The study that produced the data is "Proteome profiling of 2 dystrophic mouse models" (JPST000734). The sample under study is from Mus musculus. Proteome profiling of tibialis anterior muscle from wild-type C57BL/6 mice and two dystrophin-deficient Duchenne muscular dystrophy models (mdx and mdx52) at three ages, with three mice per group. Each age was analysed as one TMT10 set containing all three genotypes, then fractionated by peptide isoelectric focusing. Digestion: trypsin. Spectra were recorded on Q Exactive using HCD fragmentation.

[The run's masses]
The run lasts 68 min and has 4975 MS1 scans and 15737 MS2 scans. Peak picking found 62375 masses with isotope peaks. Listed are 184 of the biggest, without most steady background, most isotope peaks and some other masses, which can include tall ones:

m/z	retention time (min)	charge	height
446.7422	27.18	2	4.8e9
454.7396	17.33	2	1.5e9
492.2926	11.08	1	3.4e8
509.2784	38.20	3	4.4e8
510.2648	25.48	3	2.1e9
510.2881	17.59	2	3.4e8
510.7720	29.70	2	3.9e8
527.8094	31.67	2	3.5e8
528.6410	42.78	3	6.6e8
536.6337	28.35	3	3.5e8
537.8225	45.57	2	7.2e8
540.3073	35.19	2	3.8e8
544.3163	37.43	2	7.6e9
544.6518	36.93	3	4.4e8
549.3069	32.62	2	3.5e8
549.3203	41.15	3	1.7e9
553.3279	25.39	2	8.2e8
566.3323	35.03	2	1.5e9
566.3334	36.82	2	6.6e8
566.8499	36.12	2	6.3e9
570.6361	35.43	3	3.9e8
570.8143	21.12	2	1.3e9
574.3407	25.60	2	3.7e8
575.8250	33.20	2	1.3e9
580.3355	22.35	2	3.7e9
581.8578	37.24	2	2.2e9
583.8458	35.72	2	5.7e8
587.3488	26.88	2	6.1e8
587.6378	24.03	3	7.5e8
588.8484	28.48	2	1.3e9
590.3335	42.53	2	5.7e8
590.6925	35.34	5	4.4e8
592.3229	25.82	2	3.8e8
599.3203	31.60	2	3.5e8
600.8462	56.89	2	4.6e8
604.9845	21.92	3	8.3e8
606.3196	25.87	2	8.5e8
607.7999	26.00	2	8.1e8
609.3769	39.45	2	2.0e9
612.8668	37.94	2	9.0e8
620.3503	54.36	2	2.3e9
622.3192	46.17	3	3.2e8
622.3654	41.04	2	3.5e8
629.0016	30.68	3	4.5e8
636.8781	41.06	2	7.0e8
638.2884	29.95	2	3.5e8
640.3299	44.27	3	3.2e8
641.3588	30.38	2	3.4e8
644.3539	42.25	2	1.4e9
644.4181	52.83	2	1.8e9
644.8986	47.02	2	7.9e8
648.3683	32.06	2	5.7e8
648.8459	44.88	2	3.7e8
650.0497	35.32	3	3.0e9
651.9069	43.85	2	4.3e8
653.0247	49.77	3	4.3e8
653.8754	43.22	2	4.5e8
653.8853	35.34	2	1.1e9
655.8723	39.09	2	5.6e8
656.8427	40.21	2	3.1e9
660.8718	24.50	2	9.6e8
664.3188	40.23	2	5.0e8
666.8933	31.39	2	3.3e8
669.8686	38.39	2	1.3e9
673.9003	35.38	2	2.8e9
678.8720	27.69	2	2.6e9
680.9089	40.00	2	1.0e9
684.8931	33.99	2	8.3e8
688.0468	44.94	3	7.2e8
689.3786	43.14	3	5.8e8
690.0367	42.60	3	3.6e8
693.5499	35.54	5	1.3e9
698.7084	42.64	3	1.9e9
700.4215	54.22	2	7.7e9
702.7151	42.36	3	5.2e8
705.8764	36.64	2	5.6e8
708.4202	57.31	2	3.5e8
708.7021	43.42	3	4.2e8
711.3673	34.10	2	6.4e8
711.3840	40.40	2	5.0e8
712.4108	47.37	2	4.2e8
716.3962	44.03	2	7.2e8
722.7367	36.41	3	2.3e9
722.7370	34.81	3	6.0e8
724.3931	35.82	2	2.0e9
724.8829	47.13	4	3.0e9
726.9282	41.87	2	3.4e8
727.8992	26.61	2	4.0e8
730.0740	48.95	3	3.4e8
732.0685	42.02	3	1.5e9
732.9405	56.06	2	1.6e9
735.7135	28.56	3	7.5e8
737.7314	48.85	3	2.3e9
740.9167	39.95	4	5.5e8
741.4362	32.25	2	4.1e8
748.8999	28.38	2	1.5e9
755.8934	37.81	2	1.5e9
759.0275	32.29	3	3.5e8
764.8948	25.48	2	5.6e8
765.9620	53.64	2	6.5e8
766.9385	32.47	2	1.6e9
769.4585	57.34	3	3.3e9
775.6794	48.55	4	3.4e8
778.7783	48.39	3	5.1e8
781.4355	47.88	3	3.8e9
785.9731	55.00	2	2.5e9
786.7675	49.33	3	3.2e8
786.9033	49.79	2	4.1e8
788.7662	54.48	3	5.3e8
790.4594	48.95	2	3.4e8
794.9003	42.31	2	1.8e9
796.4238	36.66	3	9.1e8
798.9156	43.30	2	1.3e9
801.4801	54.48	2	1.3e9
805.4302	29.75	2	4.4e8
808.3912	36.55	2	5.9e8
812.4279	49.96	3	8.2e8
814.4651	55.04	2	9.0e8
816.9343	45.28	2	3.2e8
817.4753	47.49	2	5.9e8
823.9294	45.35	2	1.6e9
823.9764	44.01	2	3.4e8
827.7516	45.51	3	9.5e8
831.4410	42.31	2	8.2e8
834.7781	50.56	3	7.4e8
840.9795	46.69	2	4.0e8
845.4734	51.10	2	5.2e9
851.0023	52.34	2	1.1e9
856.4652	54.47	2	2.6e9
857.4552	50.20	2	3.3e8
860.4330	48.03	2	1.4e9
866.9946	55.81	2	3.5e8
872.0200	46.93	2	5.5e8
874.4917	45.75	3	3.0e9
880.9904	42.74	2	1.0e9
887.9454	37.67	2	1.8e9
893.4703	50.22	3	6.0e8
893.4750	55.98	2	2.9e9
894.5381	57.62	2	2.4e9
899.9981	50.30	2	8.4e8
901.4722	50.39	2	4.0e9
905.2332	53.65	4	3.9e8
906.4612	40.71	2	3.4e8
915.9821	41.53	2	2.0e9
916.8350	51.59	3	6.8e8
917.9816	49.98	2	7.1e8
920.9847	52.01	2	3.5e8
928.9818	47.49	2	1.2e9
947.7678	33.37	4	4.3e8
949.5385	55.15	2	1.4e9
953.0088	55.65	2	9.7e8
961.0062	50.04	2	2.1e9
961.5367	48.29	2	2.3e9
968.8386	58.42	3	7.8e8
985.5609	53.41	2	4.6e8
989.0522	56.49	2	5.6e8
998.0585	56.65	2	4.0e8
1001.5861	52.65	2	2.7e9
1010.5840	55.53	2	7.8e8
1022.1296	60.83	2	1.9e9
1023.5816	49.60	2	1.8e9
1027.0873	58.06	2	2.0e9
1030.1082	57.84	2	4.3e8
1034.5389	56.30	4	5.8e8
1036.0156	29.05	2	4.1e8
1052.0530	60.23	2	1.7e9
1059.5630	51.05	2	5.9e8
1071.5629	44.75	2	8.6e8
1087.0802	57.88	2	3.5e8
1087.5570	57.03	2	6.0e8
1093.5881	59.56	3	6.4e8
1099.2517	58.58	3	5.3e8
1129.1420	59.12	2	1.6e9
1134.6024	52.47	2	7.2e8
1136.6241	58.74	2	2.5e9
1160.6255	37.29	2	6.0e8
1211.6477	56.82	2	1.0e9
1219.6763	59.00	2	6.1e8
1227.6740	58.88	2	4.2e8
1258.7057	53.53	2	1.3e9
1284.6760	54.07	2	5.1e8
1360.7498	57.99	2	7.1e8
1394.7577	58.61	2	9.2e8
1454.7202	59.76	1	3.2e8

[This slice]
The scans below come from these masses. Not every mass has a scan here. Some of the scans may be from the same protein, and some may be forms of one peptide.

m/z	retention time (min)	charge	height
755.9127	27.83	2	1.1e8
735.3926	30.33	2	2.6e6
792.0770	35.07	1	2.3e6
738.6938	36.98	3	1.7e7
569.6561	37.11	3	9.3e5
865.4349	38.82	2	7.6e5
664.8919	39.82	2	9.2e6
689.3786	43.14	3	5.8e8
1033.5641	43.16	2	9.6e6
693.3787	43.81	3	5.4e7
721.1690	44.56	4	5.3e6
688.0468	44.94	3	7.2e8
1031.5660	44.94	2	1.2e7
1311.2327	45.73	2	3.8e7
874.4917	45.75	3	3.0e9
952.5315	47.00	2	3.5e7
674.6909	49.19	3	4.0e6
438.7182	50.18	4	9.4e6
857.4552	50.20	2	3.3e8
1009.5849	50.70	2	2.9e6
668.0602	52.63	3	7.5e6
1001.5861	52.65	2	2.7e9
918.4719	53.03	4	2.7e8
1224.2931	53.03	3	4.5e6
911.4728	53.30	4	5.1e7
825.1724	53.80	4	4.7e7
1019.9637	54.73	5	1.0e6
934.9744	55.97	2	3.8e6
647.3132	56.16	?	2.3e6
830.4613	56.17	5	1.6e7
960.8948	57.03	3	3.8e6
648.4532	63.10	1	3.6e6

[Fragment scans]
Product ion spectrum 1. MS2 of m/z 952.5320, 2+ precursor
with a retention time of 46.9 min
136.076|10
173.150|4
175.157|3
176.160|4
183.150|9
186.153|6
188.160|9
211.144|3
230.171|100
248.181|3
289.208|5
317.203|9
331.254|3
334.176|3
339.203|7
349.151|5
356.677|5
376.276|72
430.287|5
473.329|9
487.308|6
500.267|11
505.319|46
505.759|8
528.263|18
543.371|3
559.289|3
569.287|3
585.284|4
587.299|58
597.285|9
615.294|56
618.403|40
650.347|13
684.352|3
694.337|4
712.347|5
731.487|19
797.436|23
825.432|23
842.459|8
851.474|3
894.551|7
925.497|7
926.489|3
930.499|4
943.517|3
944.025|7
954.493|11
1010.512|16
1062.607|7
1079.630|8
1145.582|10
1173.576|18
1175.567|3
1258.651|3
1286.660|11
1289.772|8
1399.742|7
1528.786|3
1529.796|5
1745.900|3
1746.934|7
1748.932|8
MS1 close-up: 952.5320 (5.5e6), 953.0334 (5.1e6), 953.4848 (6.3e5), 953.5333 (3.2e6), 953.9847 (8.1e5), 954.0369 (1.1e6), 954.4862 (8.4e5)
Candidates, best first: {"(+229.16)-SD(-18.01)GGSPIQGYIIEK(+229.16)": "85%"}
Assignments:
y1 376.276
y2 505.319
y3 618.403
y4 731.487
y5 894.551
y7 1079.630
y9 1289.772
b1 317.203
b4 528.263
b5 615.294
b6 712.347
b7 825.432
b9 1010.512
b10 1173.576
b11 1286.660
b12 1399.742
b13 1528.786
y2-H2O 487.308
y7-NH3 1062.607
b5-H2O 597.285
b6-H2O 694.337
a1 289.208
a4 500.267
a5 587.299
a6 684.352
a7 797.436
a10 1145.582
precursor-NH3^2+ 944.025
internal-PI-CO 183.150
internal-PI 211.144
internal-GYI 334.176
internal-PIQ 339.203
internal-QGY 349.151
internal-PIQGY 559.289
immonium Y 136.076
cleaved tag 230.171
b13 isotope 1529.796

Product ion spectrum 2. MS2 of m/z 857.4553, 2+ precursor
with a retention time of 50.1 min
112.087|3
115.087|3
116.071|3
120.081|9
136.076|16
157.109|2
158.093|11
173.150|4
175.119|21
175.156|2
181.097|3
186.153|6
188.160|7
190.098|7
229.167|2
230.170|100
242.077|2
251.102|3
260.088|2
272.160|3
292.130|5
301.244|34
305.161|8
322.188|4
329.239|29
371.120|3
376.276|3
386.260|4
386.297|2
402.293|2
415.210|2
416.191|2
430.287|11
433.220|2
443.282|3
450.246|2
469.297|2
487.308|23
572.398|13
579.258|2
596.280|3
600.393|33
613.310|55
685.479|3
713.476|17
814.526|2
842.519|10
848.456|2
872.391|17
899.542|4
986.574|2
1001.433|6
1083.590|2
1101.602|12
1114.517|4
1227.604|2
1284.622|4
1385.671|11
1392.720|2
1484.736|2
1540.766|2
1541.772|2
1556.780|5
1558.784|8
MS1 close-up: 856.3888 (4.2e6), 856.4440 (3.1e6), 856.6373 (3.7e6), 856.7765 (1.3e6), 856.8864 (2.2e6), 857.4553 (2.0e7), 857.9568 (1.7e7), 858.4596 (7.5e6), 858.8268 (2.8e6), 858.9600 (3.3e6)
Candidates, best first: {"(+229.16)-VTGLIEGSDYQFR": "99%"}
Assignments:
y1 175.119
y2 322.188
y3 450.246
y4 613.310
y7 872.391
y8 1001.433
y9 1114.517
y10 1227.604
y11 1284.622
y12 1385.671
b1 329.239
b2 430.287
b3 487.308
b4 600.393
b5 713.476
b6 842.519
b7 899.542
b8 986.574
b9 1101.602
b11 1392.720
y1-H2O 157.109
y1-NH3 158.093
y2-NH3 305.161
y3-NH3 433.220
y4-NH3 596.280
b3-H2O 469.297
b9-H2O 1083.590
a1 301.244
a2 402.293
a4 572.398
a5 685.479
a6 814.526
precursor-H2O^2+ 848.456
internal-GSD-H2O 242.077
internal-GSD 260.088
internal-TGL 272.160
internal-YQ 292.130
immonium R-NH3 112.087
immonium F 120.081
immonium Y 136.076
cleaved tag 230.170

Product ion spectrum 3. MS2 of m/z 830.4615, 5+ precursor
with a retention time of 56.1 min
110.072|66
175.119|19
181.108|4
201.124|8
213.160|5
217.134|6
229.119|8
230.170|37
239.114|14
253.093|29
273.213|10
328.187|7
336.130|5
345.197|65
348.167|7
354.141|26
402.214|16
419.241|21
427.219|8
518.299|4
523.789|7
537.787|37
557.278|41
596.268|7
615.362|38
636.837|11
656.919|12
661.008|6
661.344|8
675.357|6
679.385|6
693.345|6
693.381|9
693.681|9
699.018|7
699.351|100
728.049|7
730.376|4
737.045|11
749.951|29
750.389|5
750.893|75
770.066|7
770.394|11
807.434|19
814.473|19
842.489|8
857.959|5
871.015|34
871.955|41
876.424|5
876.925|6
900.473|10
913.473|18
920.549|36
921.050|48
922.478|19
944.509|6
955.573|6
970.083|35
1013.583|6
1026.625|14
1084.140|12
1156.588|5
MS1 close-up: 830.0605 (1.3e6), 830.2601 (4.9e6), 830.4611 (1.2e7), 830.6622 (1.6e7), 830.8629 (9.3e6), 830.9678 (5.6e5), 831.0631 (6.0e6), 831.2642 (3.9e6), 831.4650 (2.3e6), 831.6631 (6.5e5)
Candidates, best first: {"(+229.16)-DPDC(+57.02)K(+229.16)PTIDLETHDIVVIEGEK(+229.16)LNIPVPFR isolated at M+1": "99%"}
Assignments:
y1 175.119
y3 419.241
y5 615.362
y7 842.489
y8 955.573
y9^2+ 656.919
y11^2+ 749.951
y12^2+ 814.473
y13^2+ 871.015
y14^2+ 920.549
y15^2+ 970.083
y16^2+ 1026.625
y17^2+ 1084.140
b1 345.197
b3 557.278
b5^2+ 537.787
b7^2+ 636.837
b8^2+ 693.381
b9^2+ 750.893
b10^2+ 807.434
b11^2+ 871.955
b12^2+ 922.478
b13^3+ 661.008
b14^3+ 699.351
b15^3+ 737.045
b16^3+ 770.066
y3-NH3 402.214
b12-H2O^2+ 913.473
internal-ID-CO 201.124
internal-IV 213.160
internal-ID 229.119
internal-TH 239.114
internal-HD 253.093
internal-DIV 328.187
internal-THD-H2O 336.130
internal-THD 354.141
internal-PTID 427.219
internal-C(+57.02)K(+229.16) 518.299
internal-PDC(+57.02)K(+229.16) 730.376
immonium H 110.072
cleaved tag 230.170
b13^3+ isotope 661.344
b16^3+ isotope 770.394
y14^2+ isotope 921.050

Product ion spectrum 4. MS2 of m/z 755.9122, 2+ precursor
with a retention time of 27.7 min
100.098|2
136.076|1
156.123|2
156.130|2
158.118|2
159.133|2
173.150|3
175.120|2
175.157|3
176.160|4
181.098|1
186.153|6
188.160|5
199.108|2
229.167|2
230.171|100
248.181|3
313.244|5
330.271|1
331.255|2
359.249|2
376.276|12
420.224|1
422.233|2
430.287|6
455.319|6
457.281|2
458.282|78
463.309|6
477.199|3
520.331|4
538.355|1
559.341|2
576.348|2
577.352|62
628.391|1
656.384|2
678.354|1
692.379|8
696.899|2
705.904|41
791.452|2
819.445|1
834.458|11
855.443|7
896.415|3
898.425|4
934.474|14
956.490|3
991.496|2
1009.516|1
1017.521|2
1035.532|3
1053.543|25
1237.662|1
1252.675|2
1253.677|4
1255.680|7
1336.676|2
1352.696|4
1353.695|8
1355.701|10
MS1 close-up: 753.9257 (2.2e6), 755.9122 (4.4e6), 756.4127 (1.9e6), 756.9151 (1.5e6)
Candidates, best first: {"(+229.16)-K(+100.02)PTYDGGSK(+229.16)": "90%"}
Assignments:
y1 376.276
y2 463.309
y3 520.331
y4 577.352
y5 692.379
y6 855.443
y7 956.490
y8 1053.543
b1 458.282
b3 656.384
b4 819.445
b5 934.474
b6 991.496
y1-NH3 359.249
y4-H2O 559.341
y8-H2O 1035.532
a1 430.287
a3 628.391
a4 791.452
internal-PT-H2O 181.098
internal-PT 199.108
internal-PTYD 477.199
immonium Y 136.076
cleaved tag 230.171

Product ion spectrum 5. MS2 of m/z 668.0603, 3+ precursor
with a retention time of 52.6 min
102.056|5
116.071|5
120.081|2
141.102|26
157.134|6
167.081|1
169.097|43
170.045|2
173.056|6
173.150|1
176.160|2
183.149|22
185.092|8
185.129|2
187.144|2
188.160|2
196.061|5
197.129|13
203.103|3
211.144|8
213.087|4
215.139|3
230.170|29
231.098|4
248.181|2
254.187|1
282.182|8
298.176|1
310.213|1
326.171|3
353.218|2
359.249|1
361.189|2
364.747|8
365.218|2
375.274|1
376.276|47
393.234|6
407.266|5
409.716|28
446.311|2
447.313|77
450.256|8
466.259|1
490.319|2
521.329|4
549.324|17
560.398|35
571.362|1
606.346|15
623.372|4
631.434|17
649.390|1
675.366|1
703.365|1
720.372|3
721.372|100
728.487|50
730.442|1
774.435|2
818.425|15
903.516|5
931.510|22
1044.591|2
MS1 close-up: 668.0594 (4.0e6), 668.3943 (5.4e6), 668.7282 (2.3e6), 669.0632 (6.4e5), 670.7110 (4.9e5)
Candidates, best first: {"(+229.16)-YGVGDPILTEPAIAK(+229.16)": "99%"}
Assignments:
y1 376.276
y2 447.313
y3 560.398
y4 631.434
y5 728.487
y5^2+ 364.747
b1 393.234
b2 450.256
b3 549.324
b4 606.346
b5 721.372
b6 818.425
b7 931.510
b8 1044.591
y1-NH3 359.249
b5-H2O 703.365
a3 521.329
a7 903.516
internal-PA-CO 141.102
internal-AI-CO 157.134
internal-PA 169.097
internal-GD 173.056
internal-PI-CO 183.149
internal-DP-CO 185.092
internal-AI 185.129
internal-LT-CO 187.144
internal-LT-H2O 197.129
internal-TE-CO 203.103
internal-PI 211.144
internal-DP 213.087
internal-LT 215.139
internal-TE 231.098
internal-PAI 282.182
internal-DPI 326.171
internal-PAIA 353.218
immonium E 102.056
cleaved tag 230.170

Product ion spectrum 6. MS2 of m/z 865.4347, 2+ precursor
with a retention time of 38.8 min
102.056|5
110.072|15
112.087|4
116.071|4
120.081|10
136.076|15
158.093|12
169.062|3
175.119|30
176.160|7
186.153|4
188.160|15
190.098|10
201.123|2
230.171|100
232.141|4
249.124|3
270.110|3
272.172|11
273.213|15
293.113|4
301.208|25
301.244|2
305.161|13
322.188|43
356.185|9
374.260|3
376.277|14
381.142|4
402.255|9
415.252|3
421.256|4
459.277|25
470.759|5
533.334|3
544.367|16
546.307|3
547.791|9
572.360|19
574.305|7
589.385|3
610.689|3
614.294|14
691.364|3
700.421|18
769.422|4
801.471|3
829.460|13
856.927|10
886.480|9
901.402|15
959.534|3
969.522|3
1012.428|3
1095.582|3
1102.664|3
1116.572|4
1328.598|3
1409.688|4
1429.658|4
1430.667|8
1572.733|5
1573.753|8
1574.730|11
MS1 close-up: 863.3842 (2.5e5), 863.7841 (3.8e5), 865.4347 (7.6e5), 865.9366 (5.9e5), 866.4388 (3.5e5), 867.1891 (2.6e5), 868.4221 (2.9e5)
Candidates, best first: {"(+229.16)-ATGLQEGTEYEFR": "99%"}
Assignments:
y1 175.119
y2 322.188
y4 614.294
y7 901.402
y12 1429.658
b1 301.208
b2 402.255
b3 459.277
b4 572.360
b5 700.421
b6 829.460
b7 886.480
b9 1116.572
y1-NH3 158.093
y2-NH3 305.161
y8-H2O 1012.428
b8-H2O 969.522
a1 273.213
a2 374.260
a4 544.367
a6 801.471
precursor-NH3^2+ 856.927
internal-EY 293.113
immonium E 102.056
immonium R-NH3 112.087
immonium F 120.081
immonium Y 136.076
cleaved tag 230.171

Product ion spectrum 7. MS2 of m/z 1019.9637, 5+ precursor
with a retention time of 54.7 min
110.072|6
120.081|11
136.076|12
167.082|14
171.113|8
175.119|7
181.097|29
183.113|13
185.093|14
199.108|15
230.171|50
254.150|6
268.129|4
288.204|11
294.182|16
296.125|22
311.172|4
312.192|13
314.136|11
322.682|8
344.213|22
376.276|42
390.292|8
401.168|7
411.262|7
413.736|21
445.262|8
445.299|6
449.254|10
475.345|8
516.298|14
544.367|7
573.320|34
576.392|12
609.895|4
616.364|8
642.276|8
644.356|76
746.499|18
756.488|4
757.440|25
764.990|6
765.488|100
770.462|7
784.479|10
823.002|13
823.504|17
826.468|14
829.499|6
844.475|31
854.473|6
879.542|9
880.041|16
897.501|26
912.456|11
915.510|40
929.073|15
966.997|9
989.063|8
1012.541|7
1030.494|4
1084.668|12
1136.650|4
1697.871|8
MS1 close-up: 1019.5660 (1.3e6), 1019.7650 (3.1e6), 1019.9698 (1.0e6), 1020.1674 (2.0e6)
Candidates, best first: {"(+229.16)-NTAGAISAPSESTGTIIC(+57.02)K(+229.16)DEYEAPTIVLDPTIK(+229.16)DGLTVK(+229.16) isolated at M+3": "90%"}
Assignments:
y1 376.276
y2 475.345
y3 576.392
y5 746.499
y7^2+ 609.895
y10^2+ 765.488
y11^2+ 823.002
y12^2+ 879.542
y13^2+ 929.073
y16^2+ 1084.668
b1 344.213
b2 445.262
b3 516.298
b4 573.320
b5 644.356
b6 757.440
b7 844.475
b8 915.510
y10-H2O^2+ 756.488
b7-H2O 826.468
b8-H2O 897.501
a5 616.364
internal-PS-H2O 167.082
internal-GL 171.113
internal-PT-H2O 181.097
internal-PS 185.093
internal-PT 199.108
internal-PTI-H2O 294.182
internal-PSE-H2O 296.125
internal-PTI 312.192
internal-PSE 314.136
internal-PSES 401.168
internal-PTIV 411.262
internal-PTIK(+229.16)D 784.479
immonium Y 136.076
cleaved tag 230.171
y11^2+ isotope 823.504
y12^2+ isotope 880.041

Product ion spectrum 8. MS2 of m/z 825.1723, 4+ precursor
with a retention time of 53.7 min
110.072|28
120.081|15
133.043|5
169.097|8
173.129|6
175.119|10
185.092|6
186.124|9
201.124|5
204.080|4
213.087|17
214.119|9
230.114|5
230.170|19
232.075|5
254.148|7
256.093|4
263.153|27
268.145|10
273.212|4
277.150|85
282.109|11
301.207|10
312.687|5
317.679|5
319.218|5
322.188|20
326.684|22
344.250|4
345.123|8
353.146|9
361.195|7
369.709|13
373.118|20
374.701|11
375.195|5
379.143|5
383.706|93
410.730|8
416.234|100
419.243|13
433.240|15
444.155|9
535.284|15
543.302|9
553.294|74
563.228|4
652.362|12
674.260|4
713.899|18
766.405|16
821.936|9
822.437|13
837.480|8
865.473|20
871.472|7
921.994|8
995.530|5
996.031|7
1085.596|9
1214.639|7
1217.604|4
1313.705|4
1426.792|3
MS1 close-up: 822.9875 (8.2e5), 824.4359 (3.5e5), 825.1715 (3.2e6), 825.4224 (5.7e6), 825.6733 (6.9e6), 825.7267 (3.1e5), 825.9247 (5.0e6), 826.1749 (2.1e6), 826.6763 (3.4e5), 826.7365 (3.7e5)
Candidates, best first: {"(+229.16)-AN(+0.98)HVNVPDC(+57.02)AFTVTDLVEGGK(+229.16)YEFR": "99%"}
Assignments:
y1 175.119
y2 322.188
y7 1085.596
y7^2+ 543.302
y8 1214.639
y9 1313.705
y10 1426.792
y10^2+ 713.899
y12^2+ 821.936
y13^2+ 871.472
y14^2+ 921.994
y15^2+ 995.530
b1 301.207
b2 416.234
b3 553.294
b3^2+ 277.150
b4 652.362
b4^2+ 326.684
b5 766.405
b5^2+ 383.706
b6 865.473
b6^2+ 433.240
b3-H2O 535.284
b3-H2O^2+ 268.145
b4-H2O^2+ 317.679
b5-H2O^2+ 374.701
b5-NH3^2+ 375.195
a1 273.212
a6 837.480
internal-TV-CO 173.129
internal-PD-CO 185.092
internal-VN-CO 186.124
internal-TV 201.124
internal-C(+57.02)A-CO 204.080
internal-PD 213.087
internal-VN 214.119
internal-C(+57.02)A 232.075
internal-PDC(+57.02) 373.118
internal-C(+57.02)AF 379.143
internal-PDC(+57.02)A 444.155
immonium H 110.072
immonium F 120.081
immonium C(cam) 133.043
cleaved tag 230.170
y12^2+ isotope 822.437
y15^2+ isotope 996.031

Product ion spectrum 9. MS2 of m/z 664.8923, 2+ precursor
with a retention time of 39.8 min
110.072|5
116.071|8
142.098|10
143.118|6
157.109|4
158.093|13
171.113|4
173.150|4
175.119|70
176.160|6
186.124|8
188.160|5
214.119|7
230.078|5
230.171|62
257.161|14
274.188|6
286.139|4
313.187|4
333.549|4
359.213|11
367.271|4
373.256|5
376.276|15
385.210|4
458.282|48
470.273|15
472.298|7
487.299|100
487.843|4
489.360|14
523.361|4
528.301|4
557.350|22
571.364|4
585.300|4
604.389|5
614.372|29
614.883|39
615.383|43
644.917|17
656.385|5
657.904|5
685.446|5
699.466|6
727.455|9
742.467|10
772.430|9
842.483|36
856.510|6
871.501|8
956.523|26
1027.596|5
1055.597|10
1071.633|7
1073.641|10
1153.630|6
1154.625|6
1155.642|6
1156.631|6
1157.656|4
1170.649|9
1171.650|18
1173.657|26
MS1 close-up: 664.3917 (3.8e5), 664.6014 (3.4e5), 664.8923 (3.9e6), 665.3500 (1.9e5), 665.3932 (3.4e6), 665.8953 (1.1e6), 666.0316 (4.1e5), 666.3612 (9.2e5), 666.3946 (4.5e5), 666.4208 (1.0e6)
Candidates, best first: {"(+229.16)-K(+100.02)VGIDNVVR": "90%"}
Assignments:
y1 175.119
y2 274.188
y3 373.256
y4 487.299
y7 772.430
y8 871.501
b1 458.282
b2 557.350
b3 614.372
b4 727.455
b5 842.483
b6 956.523
b7 1055.597
b7^2+ 528.301
y1-H2O 157.109
y1-NH3 158.093
y2-NH3 257.161
y4-NH3 470.273
y5-NH3 585.300
a4 699.466
a7 1027.596
internal-GI-CO 143.118
internal-GI 171.113
internal-NV-CO 186.124
internal-NV 214.119
internal-DN 230.078
internal-GID 286.139
internal-NVV 313.187
internal-VGID 385.210
cleaved tag 230.171

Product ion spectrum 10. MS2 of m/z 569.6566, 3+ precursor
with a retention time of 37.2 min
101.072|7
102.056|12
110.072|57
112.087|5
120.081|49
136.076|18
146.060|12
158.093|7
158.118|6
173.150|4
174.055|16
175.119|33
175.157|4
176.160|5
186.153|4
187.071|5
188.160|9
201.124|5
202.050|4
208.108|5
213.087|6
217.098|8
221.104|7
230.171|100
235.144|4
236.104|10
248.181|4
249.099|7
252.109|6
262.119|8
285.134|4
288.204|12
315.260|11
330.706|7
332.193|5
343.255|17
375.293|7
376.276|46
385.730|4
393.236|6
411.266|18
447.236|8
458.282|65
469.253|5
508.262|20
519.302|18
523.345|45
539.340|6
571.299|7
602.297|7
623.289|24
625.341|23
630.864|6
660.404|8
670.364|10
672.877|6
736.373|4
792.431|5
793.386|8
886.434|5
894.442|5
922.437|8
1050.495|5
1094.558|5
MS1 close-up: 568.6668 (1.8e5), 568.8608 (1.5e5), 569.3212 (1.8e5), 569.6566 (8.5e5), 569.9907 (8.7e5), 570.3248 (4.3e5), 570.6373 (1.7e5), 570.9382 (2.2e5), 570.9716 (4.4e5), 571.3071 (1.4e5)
Candidates, best first: {"(+229.16)-LDPDTDK(+229.16)W(+3.99)VR": "90%"}
Assignments:
y1 175.119
y4^2+ 411.266
y6^2+ 519.302
y8^2+ 625.341
b1 343.255
b2 458.282
b4 670.364
b6 886.434
y1-NH3 158.093
y3-NH3 447.236
a1 315.260
immonium R-NH3 112.087
cleaved tag 230.171

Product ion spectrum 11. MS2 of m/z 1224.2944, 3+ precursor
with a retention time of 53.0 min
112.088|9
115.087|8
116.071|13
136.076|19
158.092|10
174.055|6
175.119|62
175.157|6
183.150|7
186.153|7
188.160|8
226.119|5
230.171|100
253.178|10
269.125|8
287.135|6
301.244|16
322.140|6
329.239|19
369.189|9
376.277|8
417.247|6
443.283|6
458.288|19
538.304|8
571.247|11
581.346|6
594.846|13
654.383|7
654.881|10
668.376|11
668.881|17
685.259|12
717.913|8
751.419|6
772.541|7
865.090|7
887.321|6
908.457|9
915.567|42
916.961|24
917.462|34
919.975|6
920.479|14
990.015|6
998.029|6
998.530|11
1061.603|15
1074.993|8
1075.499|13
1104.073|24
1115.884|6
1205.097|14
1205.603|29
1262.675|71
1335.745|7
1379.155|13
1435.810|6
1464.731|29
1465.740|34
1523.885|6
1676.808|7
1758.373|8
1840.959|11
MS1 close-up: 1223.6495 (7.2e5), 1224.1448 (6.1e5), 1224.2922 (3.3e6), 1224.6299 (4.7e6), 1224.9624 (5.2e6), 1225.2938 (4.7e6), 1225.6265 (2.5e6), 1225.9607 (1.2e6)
Candidates, best first: {"(+229.16)-VNK(+229.16)DC(+57.02)IFVAW(+31.99)DRPDSDGGSPITGYLIER": "85%"}
Assignments:
y1 175.119
y3 417.247
y9 1061.603
y12 1262.675
y14 1464.731
y16 1676.808
y17^2+ 916.961
b1 329.239
b2 443.283
b4 915.567
b4^2+ 458.288
b5^2+ 538.304
b6^2+ 594.846
b7 1335.745
b7^2+ 668.376
b8^2+ 717.913
b11^2+ 919.975
b12^2+ 998.029
b14^2+ 1104.073
b16^2+ 1205.097
y1-NH3 158.092
y2-NH3 287.135
y17-NH3^2+ 908.457
y19-NH3^2+ 1074.993
a1 301.244
a3 772.541
internal-TGY 322.140
internal-DRP 369.189
immonium R-NH3 112.088
immonium Y 136.076
cleaved tag 230.171
b7^2+ isotope 668.881
y17^2+ isotope 917.462
b12^2+ isotope 998.530
y19-NH3^2+ isotope 1075.499
b16^2+ isotope 1205.603
y14 isotope 1465.740

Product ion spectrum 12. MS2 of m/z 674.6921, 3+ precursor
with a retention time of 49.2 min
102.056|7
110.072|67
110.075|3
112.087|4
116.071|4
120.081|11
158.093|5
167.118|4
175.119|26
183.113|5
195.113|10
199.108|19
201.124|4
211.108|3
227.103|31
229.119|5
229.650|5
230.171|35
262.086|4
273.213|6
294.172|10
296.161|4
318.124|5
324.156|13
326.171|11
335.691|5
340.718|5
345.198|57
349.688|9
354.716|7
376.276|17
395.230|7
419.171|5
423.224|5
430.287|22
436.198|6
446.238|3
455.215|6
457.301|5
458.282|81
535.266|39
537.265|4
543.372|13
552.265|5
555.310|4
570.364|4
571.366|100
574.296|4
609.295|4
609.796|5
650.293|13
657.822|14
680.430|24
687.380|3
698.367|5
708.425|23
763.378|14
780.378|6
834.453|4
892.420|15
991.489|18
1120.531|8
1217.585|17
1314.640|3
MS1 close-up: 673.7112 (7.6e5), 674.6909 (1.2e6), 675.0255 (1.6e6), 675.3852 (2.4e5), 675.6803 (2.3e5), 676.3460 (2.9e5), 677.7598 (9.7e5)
Candidates, best first: {"(+229.16)-DILHPPEVELDVTC(+57.02)R": "99%"}
Assignments:
y1 175.119
y3 436.198
y4 535.266
y5 650.293
y6 763.378
y7 892.420
y8 991.489
y9 1120.531
y10 1217.585
y10^2+ 609.295
y11 1314.640
y11^2+ 657.822
b1 345.198
b2 458.282
b3 571.366
b4 708.425
b4^2+ 354.716
y1-NH3 158.093
y2-NH3 318.124
y3-NH3 419.171
a2 430.287
a3 543.372
a4 680.430
internal-PP-CO 167.118
internal-VT-H2O 183.113
internal-PP 195.113
internal-PE-CO 199.108
internal-VT 201.124
internal-EV-H2O 211.108
internal-PE 227.103
internal-EV 229.119
internal-TC(+57.02) 262.086
internal-PPE 324.156
internal-PEV 326.171
internal-PPEV 423.224
internal-PEVE 455.215
internal-PPEVE 552.265
immonium E 102.056
immonium H 110.072
immonium R-NH3 112.087
cleaved tag 230.171
y10^2+ isotope 609.796

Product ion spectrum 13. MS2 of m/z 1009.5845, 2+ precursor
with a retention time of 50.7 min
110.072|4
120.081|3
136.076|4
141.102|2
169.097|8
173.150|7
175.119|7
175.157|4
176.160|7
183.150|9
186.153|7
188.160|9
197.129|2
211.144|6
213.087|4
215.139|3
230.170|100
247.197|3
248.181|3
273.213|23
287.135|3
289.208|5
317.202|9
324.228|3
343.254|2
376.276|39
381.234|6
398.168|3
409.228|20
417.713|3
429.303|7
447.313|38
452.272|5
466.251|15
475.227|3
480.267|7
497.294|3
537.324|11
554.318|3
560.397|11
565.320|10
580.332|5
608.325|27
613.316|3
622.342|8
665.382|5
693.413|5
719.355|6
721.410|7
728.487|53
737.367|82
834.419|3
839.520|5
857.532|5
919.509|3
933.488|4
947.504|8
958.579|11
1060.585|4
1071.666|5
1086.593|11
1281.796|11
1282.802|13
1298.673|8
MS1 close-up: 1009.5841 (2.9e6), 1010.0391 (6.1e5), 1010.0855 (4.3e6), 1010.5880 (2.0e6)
Candidates, best first: unknown

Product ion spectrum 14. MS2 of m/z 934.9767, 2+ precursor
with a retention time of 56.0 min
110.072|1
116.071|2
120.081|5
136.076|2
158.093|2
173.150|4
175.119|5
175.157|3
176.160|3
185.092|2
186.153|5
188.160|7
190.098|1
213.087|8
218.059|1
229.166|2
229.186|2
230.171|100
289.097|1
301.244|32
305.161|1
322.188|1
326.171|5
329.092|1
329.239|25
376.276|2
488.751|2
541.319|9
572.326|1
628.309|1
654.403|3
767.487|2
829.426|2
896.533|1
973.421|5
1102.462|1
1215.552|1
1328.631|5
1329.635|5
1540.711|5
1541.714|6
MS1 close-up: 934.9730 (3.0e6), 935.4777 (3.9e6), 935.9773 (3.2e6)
Candidates, best first: {"(+229.16)-VPDLLEGC(+57.02)QYE(+14.02)FR": "90%"}
Assignments:
y1 175.119
y2 322.188
y4 628.309
y7 973.421
y8 1102.462
y9 1215.552
y10 1328.631
y12 1540.711
b1 329.239
b3 541.319
b4 654.403
b5 767.487
b6 896.533
y1-NH3 158.093
y2-NH3 305.161
a1 301.244
internal-PDL 326.171
immonium F 120.081
immonium Y 136.076
cleaved tag 230.171
y10 isotope 1329.635
y12 isotope 1541.714

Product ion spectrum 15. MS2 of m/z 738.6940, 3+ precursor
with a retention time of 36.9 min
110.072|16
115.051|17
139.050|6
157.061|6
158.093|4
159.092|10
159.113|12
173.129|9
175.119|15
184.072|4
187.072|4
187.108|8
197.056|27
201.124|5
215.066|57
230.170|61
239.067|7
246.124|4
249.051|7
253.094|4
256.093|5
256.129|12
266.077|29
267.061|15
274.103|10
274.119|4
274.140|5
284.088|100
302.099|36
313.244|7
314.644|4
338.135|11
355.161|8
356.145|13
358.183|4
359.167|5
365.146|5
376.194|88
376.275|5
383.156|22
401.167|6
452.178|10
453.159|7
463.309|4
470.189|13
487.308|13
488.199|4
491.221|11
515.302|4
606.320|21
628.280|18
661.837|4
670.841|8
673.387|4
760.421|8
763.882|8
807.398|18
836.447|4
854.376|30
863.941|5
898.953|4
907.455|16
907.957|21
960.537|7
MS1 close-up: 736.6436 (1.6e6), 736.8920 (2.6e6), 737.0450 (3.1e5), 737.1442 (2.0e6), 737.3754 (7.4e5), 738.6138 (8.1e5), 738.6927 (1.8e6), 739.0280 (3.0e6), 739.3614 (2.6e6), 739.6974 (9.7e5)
Candidates, best first: {"(+229.16)-NSVSLSWEK(+100.02)PEHDGGSR": "40%"}
Assignments:
y1 175.119
y4 376.194
y5 491.221
y6 628.280
y6^2+ 314.644
y8 854.376
y1-NH3 158.093
y4-H2O 358.183
y4-NH3 359.167
internal-SVS-H2O 256.129
internal-SVS 274.140
immonium H 110.072
immonium W 159.092
cleaved tag 230.170

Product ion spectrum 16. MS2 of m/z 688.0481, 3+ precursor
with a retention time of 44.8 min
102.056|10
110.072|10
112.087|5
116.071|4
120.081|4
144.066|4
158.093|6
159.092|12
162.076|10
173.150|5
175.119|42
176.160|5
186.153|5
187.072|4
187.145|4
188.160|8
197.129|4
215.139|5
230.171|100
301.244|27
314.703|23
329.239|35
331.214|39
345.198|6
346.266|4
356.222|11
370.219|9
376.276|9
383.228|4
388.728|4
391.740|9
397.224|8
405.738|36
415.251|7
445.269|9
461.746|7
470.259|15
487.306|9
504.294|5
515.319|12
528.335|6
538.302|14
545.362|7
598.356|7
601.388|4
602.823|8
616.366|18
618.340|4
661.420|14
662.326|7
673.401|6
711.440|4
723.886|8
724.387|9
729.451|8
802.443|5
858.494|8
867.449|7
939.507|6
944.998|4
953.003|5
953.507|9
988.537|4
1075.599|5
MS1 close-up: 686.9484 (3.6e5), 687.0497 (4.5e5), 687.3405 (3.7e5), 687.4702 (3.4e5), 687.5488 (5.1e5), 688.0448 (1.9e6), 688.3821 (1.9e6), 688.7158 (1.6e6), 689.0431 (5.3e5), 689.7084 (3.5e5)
Candidates, best first: {"(+229.16)-VWTIEEGELDK(+229.16)ER": "99%"}
Assignments:
y1 175.119
y3 661.420
y3^2+ 331.214
y4^2+ 388.728
y5^2+ 445.269
y7 1075.599
y7^2+ 538.302
y8^2+ 602.823
y10^2+ 723.886
y12^2+ 867.449
b1 329.239
b2 515.319
b3 616.366
b4 729.451
b5 858.494
y1-NH3 158.093
b3-H2O 598.356
b4-H2O 711.440
a1 301.244
internal-EG 187.072
internal-TI-CO 187.145
internal-TI-H2O 197.129
internal-TI 215.139
internal-K(+229.16)E 487.306
immonium E 102.056
immonium R-NH3 112.087
immonium W 159.092
cleaved tag 230.171
y10^2+ isotope 724.387

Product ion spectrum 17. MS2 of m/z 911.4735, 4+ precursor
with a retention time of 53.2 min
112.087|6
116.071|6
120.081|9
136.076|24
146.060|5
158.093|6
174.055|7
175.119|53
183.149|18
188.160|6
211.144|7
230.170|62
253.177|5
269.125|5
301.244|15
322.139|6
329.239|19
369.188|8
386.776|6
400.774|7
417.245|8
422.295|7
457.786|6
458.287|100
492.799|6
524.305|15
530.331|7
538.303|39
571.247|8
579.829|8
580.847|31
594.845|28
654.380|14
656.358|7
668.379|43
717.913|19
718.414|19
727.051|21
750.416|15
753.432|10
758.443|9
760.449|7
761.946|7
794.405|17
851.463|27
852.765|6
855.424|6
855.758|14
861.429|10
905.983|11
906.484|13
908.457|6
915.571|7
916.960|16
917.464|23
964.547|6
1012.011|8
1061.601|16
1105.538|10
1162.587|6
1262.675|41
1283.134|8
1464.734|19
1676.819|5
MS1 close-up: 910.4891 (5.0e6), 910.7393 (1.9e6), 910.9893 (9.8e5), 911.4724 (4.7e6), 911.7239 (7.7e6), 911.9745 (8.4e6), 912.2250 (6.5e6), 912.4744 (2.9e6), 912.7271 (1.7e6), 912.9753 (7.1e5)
Compared with scan 11, this peptide measures about 28.00 Da lighter. The peaks in common include that scan's b8^2+, y1, y3, y9, y12, y14, y16 and y17^2+. Shifted by that mass, divided by the ion's charge: that scan's b11^2+ to 905.983.
Candidates, best first: {"(+229.16)-VNK(+229.16)DC(+57.02)IFVAW(+3.99)DRPDSDGGSPITGYLIER": "85%"}
Assignments:
y1 175.119
y3 417.245
y4 530.331
y6 750.416
y7 851.463
y8 964.547
y9 1061.601
y12 1262.675
y14 1464.734
y16 1676.819
y17^2+ 916.960
b1 329.239
b3^2+ 400.774
b4 915.571
b4^2+ 458.287
b5^2+ 538.303
b6^2+ 594.845
b7^2+ 668.379
b8^2+ 717.913
b9^2+ 753.432
b11^2+ 905.983
b12^3+ 656.358
b14^3+ 727.051
b16^3+ 794.405
b19^3+ 861.429
y1-NH3 158.093
y17-NH3^2+ 908.457
b19-NH3^2+ 1283.134
a1 301.244
internal-PI-CO 183.149
internal-PI 211.144
internal-TGY 322.139
internal-DRP 369.188
immonium R-NH3 112.087
immonium F 120.081
immonium Y 136.076
cleaved tag 230.170
b8^2+ isotope 718.414
b11^2+ isotope 906.484
y17^2+ isotope 917.464

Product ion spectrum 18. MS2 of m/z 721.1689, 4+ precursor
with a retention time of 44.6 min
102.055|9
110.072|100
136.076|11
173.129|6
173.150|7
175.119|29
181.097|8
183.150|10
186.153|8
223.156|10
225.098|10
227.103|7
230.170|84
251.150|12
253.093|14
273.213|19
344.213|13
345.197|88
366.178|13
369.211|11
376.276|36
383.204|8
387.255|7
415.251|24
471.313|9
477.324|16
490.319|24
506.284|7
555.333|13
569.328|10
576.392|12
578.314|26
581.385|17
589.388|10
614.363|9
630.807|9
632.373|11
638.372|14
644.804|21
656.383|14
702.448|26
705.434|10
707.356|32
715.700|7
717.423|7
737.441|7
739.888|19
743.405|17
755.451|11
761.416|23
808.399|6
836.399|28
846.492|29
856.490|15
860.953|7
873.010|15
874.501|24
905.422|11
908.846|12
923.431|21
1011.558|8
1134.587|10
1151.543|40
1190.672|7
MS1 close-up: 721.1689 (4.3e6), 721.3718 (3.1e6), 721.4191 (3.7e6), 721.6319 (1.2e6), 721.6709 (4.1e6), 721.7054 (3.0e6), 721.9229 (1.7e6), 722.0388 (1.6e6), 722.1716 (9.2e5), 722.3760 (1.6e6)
Candidates, best first: {"(+229.16)-DPITVPERPEDLEVK(+229.16)EVTK(+229.16)": "99%"}
Assignments:
y1 376.276
y2 477.324
y3 576.392
y4 705.434
y6^2+ 581.385
y8^2+ 702.448
y11^2+ 873.010
y18^3+ 846.492
b1 345.197
b3 555.333
b4 656.383
b5 755.451
b8^2+ 569.328
b11^2+ 739.888
b13^2+ 860.953
y4-H2O^2+ 344.213
b4-H2O 638.372
b5-H2O 737.441
internal-PER 383.204
immonium E 102.055
cleaved tag 230.170

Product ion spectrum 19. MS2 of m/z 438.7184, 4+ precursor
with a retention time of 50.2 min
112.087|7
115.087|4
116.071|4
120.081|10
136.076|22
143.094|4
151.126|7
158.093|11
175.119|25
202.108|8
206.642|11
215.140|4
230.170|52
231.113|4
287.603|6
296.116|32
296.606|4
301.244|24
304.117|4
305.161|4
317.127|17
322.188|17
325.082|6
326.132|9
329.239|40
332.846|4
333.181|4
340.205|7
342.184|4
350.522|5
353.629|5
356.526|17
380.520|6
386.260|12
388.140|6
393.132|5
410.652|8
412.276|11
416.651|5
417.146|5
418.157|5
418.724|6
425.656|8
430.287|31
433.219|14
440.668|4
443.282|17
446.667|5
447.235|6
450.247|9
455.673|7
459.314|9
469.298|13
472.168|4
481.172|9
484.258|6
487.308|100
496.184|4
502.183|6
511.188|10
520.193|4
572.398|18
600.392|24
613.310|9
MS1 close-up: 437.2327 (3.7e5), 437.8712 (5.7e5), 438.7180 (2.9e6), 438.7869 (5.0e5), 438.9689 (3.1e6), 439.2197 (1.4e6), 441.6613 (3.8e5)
Against scan 2, the neutral mass is about 37.95 Da heavier. Shared peaks include that scan's b1, b2, b3, b4, y1, y2, y3 and y4.
Candidates, best first: {"(+229.16)-VTGLIEGSDYQFR with a calcium ion in place of two protons (+37.947 Da); the site is not settled": "90%"}
Assignments:
y1 175.119
y2 322.188
y3 450.247
y4 613.310
y7^2+ 455.673
y8^2+ 520.193
b1 329.239
b2 430.287
b3 487.308
b4 600.392
y1-NH3 158.093
y2-NH3 305.161
y3-NH3 433.219
y6-H2O^2+ 418.157
y7-H2O^2+ 446.667
y8-H2O^2+ 511.188
b2-H2O 412.276
b3-H2O 469.298
a1 301.244
a3 459.314
a4 572.398
immonium R-NH3 112.087
immonium F 120.081
immonium Y 136.076
cleaved tag 230.170

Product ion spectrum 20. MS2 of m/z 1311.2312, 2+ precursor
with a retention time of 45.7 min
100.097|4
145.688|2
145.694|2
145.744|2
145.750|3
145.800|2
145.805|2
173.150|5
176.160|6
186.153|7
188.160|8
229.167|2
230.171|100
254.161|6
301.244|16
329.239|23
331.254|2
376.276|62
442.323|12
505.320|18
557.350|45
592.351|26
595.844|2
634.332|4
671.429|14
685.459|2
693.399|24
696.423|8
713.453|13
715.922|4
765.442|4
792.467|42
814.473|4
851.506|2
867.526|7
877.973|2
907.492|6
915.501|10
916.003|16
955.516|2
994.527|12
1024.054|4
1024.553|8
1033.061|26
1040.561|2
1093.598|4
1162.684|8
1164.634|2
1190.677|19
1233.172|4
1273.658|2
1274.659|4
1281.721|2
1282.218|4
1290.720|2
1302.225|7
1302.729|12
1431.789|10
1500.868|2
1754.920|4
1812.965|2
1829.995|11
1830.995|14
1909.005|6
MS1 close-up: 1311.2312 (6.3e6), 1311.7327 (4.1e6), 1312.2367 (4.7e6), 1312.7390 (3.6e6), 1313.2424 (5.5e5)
Candidates, best first: {"(+229.16)-VLDRPGPPEGPLAVSDVTSEK(+229.16)": "99%"}
Assignments:
y1 376.276
y2 505.320
y3 592.351
y4 693.399
y5 792.467
y6 907.492
y7 994.527
y8 1093.598
y9 1164.634
y12 1431.789
y15^2+ 877.973
y17 1909.005
y18^2+ 1033.061
b1 329.239
b2 442.323
b3 557.350
b4 713.453
b6 867.526
b9 1190.677
b14^2+ 814.473
b16 1829.995
b16^2+ 915.501
y18-H2O^2+ 1024.054
y18-NH3^2+ 1024.553
b4-NH3 696.423
b16-NH3 1812.965
a1 301.244
a4 685.459
a9 1162.684
precursor-H2O^2+ 1302.225
precursor-NH3^2+ 1302.729
internal-RP 254.161
cleaved tag 230.171
b16^2+ isotope 916.003
b16 isotope 1830.995

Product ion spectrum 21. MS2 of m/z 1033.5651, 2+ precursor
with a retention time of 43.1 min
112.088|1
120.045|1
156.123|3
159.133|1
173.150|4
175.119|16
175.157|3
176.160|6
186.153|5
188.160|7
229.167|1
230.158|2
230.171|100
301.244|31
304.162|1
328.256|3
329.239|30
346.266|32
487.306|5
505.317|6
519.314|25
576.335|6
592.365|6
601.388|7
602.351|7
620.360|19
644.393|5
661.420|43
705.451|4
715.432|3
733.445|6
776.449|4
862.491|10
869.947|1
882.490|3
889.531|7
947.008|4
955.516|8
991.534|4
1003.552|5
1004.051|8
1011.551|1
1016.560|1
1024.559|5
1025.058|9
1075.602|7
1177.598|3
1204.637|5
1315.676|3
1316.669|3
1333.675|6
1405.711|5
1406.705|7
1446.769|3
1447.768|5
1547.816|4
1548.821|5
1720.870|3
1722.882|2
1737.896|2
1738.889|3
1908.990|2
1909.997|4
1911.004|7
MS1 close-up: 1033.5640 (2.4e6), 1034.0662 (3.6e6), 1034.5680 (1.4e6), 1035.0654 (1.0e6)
Compared with scan 16, this peptide measures about 3.99 Da heavier. Shared peaks include scan 16's b1, y1, y3 and y7. Moved by the same mass: that scan's b2 to 519.314, b3 to 620.360, b4 to 733.445, b5 to 862.491.
Candidates, best first: {"(+229.16)-VW(+3.99)TIEEGELDK(+229.16)ER": "90%"}
Assignments:
y1 175.119
y2 304.162
y3 661.420
y4 776.449
y5 889.531
y7 1075.602
y8 1204.637
y9 1333.675
y10 1446.769
y11 1547.816
y12 1737.896
b1 329.239
b2 519.314
b3 620.360
b4 733.445
b5 862.491
b6 991.534
b8 1177.598
b10 1405.711
y3-NH3 644.393
y9-H2O 1315.676
y9-NH3 1316.669
y12-NH3 1720.870
b3-H2O 602.351
b4-H2O 715.432
a1 301.244
a3 592.365
a4 705.451
precursor-H2O^2+ 1024.559
precursor-NH3^2+ 1025.058
internal-K(+229.16)E 487.306
immonium R-NH3 112.088
cleaved tag 230.171
b10 isotope 1406.705
y10 isotope 1447.768
y11 isotope 1548.821
y12 isotope 1738.889

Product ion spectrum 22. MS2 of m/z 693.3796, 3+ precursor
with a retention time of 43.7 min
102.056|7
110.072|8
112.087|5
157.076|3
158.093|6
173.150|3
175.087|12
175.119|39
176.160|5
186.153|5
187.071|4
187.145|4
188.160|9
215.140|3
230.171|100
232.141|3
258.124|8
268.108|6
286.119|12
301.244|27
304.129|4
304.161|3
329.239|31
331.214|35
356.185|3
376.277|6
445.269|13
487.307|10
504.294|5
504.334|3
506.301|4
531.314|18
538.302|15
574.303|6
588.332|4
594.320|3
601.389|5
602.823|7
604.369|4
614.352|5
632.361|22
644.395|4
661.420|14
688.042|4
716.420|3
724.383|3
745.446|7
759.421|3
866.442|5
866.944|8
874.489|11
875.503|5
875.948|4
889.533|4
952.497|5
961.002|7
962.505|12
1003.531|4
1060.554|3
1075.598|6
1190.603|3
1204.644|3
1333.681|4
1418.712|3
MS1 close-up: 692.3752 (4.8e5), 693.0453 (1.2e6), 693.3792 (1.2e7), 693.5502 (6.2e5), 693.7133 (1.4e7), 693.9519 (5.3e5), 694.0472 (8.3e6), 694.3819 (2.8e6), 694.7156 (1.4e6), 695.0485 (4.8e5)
Compared with scan 16, the neutral mass is about 15.99 Da heavier. The peaks in common include scan 16's b1, y1, y3, y3^2+, y5^2+, y7, y7^2+ and y8^2+. Moved by the same mass: scan 16's b2 to 531.314, b3 to 632.361, b4 to 745.446, b5 to 874.489.
Candidates, best first: {"(+229.16)-VW(+15.99)TIEEGELDK(+229.16)ER": "90%"}
Assignments:
y1 175.119
y2 304.161
y3 661.420
y3^2+ 331.214
y5 889.533
y5^2+ 445.269
y7 1075.598
y7^2+ 538.302
y8 1204.644
y8^2+ 602.823
y9 1333.681
b1 329.239
b2 531.314
b3 632.361
b4 745.446
b5 874.489
b6 1003.531
b7 1060.554
y1-NH3 158.093
y3-NH3 644.395
y4-NH3 759.421
y12-H2O^2+ 866.442
b3-H2O 614.352
a1 301.244
a3 604.369
internal-EG 187.071
internal-TI-CO 187.145
internal-TI 215.140
internal-W(+15.99)T-H2O 286.119
internal-W(+15.99)T 304.129
internal-K(+229.16)E 487.307
immonium E 102.056
immonium R-NH3 112.087
cleaved tag 230.171
y12-H2O^2+ isotope 866.944

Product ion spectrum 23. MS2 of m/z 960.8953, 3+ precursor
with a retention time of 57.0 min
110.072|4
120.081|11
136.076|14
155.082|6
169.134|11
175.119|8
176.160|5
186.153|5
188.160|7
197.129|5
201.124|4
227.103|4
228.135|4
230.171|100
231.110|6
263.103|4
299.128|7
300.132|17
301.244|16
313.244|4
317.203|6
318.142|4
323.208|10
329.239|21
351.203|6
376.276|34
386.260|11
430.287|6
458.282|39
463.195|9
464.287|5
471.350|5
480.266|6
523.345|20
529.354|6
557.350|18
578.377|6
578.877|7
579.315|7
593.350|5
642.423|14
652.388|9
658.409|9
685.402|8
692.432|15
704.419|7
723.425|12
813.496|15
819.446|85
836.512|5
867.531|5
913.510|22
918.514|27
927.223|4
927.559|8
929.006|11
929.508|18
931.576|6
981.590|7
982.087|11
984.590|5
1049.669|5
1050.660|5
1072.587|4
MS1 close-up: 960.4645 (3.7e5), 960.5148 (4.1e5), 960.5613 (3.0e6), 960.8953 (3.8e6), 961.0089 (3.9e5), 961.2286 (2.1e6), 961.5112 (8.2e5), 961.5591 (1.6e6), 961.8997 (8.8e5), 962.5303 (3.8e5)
Candidates, best first: {"(+229.16)-VEVFDVPGPVLDLK(+100.02)PVVTNRK(+229.16) isolated at M+1": "40%"}
Assignments:
y1 376.276
y9^2+ 692.432
y15^2+ 981.590
b1 329.239
b2 458.282
b3 557.350
b4 704.419
b5 819.446
b6 918.514
b8 1072.587
a1 301.244
a2 430.287
a3 529.354
internal-VPGP 351.203
internal-PGPVL 464.287
internal-PGPVLD 579.315
immonium F 120.081
cleaved tag 230.171
y15^2+ isotope 982.087

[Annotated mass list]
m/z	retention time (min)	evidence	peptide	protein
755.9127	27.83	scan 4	(+229.16)-K(+100.02)PTYDGGSK(+229.16)	Ttn
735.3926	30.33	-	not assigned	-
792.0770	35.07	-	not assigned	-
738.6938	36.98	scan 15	(+229.16)-NSVSLSWEK(+100.02)PEHDGGSR (only a guess)	Ttn, if the peptide is right
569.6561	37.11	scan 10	(+229.16)-LDPDTDK(+229.16)W(+3.99)VR	Ttn
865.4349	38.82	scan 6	(+229.16)-ATGLQEGTEYEFR	Ttn
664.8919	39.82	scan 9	(+229.16)-K(+100.02)VGIDNVVR	Ttn
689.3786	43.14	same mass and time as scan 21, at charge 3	(+229.16)-VW(+3.99)TIEEGELDK(+229.16)ER	Ttn
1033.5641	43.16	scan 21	(+229.16)-VW(+3.99)TIEEGELDK(+229.16)ER	Ttn
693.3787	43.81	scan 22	(+229.16)-VW(+15.99)TIEEGELDK(+229.16)ER	Ttn
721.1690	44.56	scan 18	(+229.16)-DPITVPERPEDLEVK(+229.16)EVTK(+229.16)	Ttn
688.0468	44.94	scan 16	(+229.16)-VWTIEEGELDK(+229.16)ER	Ttn
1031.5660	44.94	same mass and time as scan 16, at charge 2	(+229.16)-VWTIEEGELDK(+229.16)ER	Ttn
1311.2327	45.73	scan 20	(+229.16)-VLDRPGPPEGPLAVSDVTSEK(+229.16)	Ttn
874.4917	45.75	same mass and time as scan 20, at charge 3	(+229.16)-VLDRPGPPEGPLAVSDVTSEK(+229.16)	Ttn
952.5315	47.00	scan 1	(+229.16)-SD(-18.01)GGSPIQGYIIEK(+229.16)	Ttn
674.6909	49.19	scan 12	(+229.16)-DILHPPEVELDVTC(+57.02)R	Ttn
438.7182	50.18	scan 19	(+229.16)-VTGLIEGSDYQFR plus a calcium ion in place of two protons (+37.947 Da), site not determined	Ttn
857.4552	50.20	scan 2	(+229.16)-VTGLIEGSDYQFR	Ttn
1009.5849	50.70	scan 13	not assigned	-
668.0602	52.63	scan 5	(+229.16)-YGVGDPILTEPAIAK(+229.16)	Ttn
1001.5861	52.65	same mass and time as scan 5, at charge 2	(+229.16)-YGVGDPILTEPAIAK(+229.16)	Ttn
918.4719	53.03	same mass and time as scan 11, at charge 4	(+229.16)-VNK(+229.16)DC(+57.02)IFVAW(+31.99)DRPDSDGGSPITGYLIER	Ttn
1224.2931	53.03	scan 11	(+229.16)-VNK(+229.16)DC(+57.02)IFVAW(+31.99)DRPDSDGGSPITGYLIER	Ttn
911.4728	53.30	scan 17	(+229.16)-VNK(+229.16)DC(+57.02)IFVAW(+3.99)DRPDSDGGSPITGYLIER	Ttn
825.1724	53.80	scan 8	(+229.16)-AN(+0.98)HVNVPDC(+57.02)AFTVTDLVEGGK(+229.16)YEFR	Ttn
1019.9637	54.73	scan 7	(+229.16)-NTAGAISAPSESTGTIIC(+57.02)K(+229.16)DEYEAPTIVLDPTIK(+229.16)DGLTVK(+229.16) isolated at M+3	Ttn
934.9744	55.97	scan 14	(+229.16)-VPDLLEGC(+57.02)QYE(+14.02)FR	Ttn
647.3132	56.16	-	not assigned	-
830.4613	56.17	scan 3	(+229.16)-DPDC(+57.02)K(+229.16)PTIDLETHDIVVIEGEK(+229.16)LNIPVPFR isolated at M+1	Ttn
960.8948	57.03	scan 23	(+229.16)-VEVFDVPGPVLDLK(+100.02)PVVTNRK(+229.16) isolated at M+1 (only a guess)	Ttn, if the peptide is right
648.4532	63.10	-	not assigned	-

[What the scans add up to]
- Scans 1, 2, 3, 4, 5, 6, 7, 8, 9, 10, 11, 12, 14, 16, 17, 18, 19, 20, 21 and 22: 16 peptides of Titin (Ttn, A2ASS6). These scans cover residues 15711-15720, 16171-16200, 16926-16938, 17109-17122, 18171-18183, 18501-18519, 18862-18874, 19690-19704, 20431-20439, 20892-20919, 21257-21271, 21338-21350, 22112-22136, 22141-22180, 23340-23360 and 24250-24258 of its 35213 residues. Scans 15 and 23 may belong here too.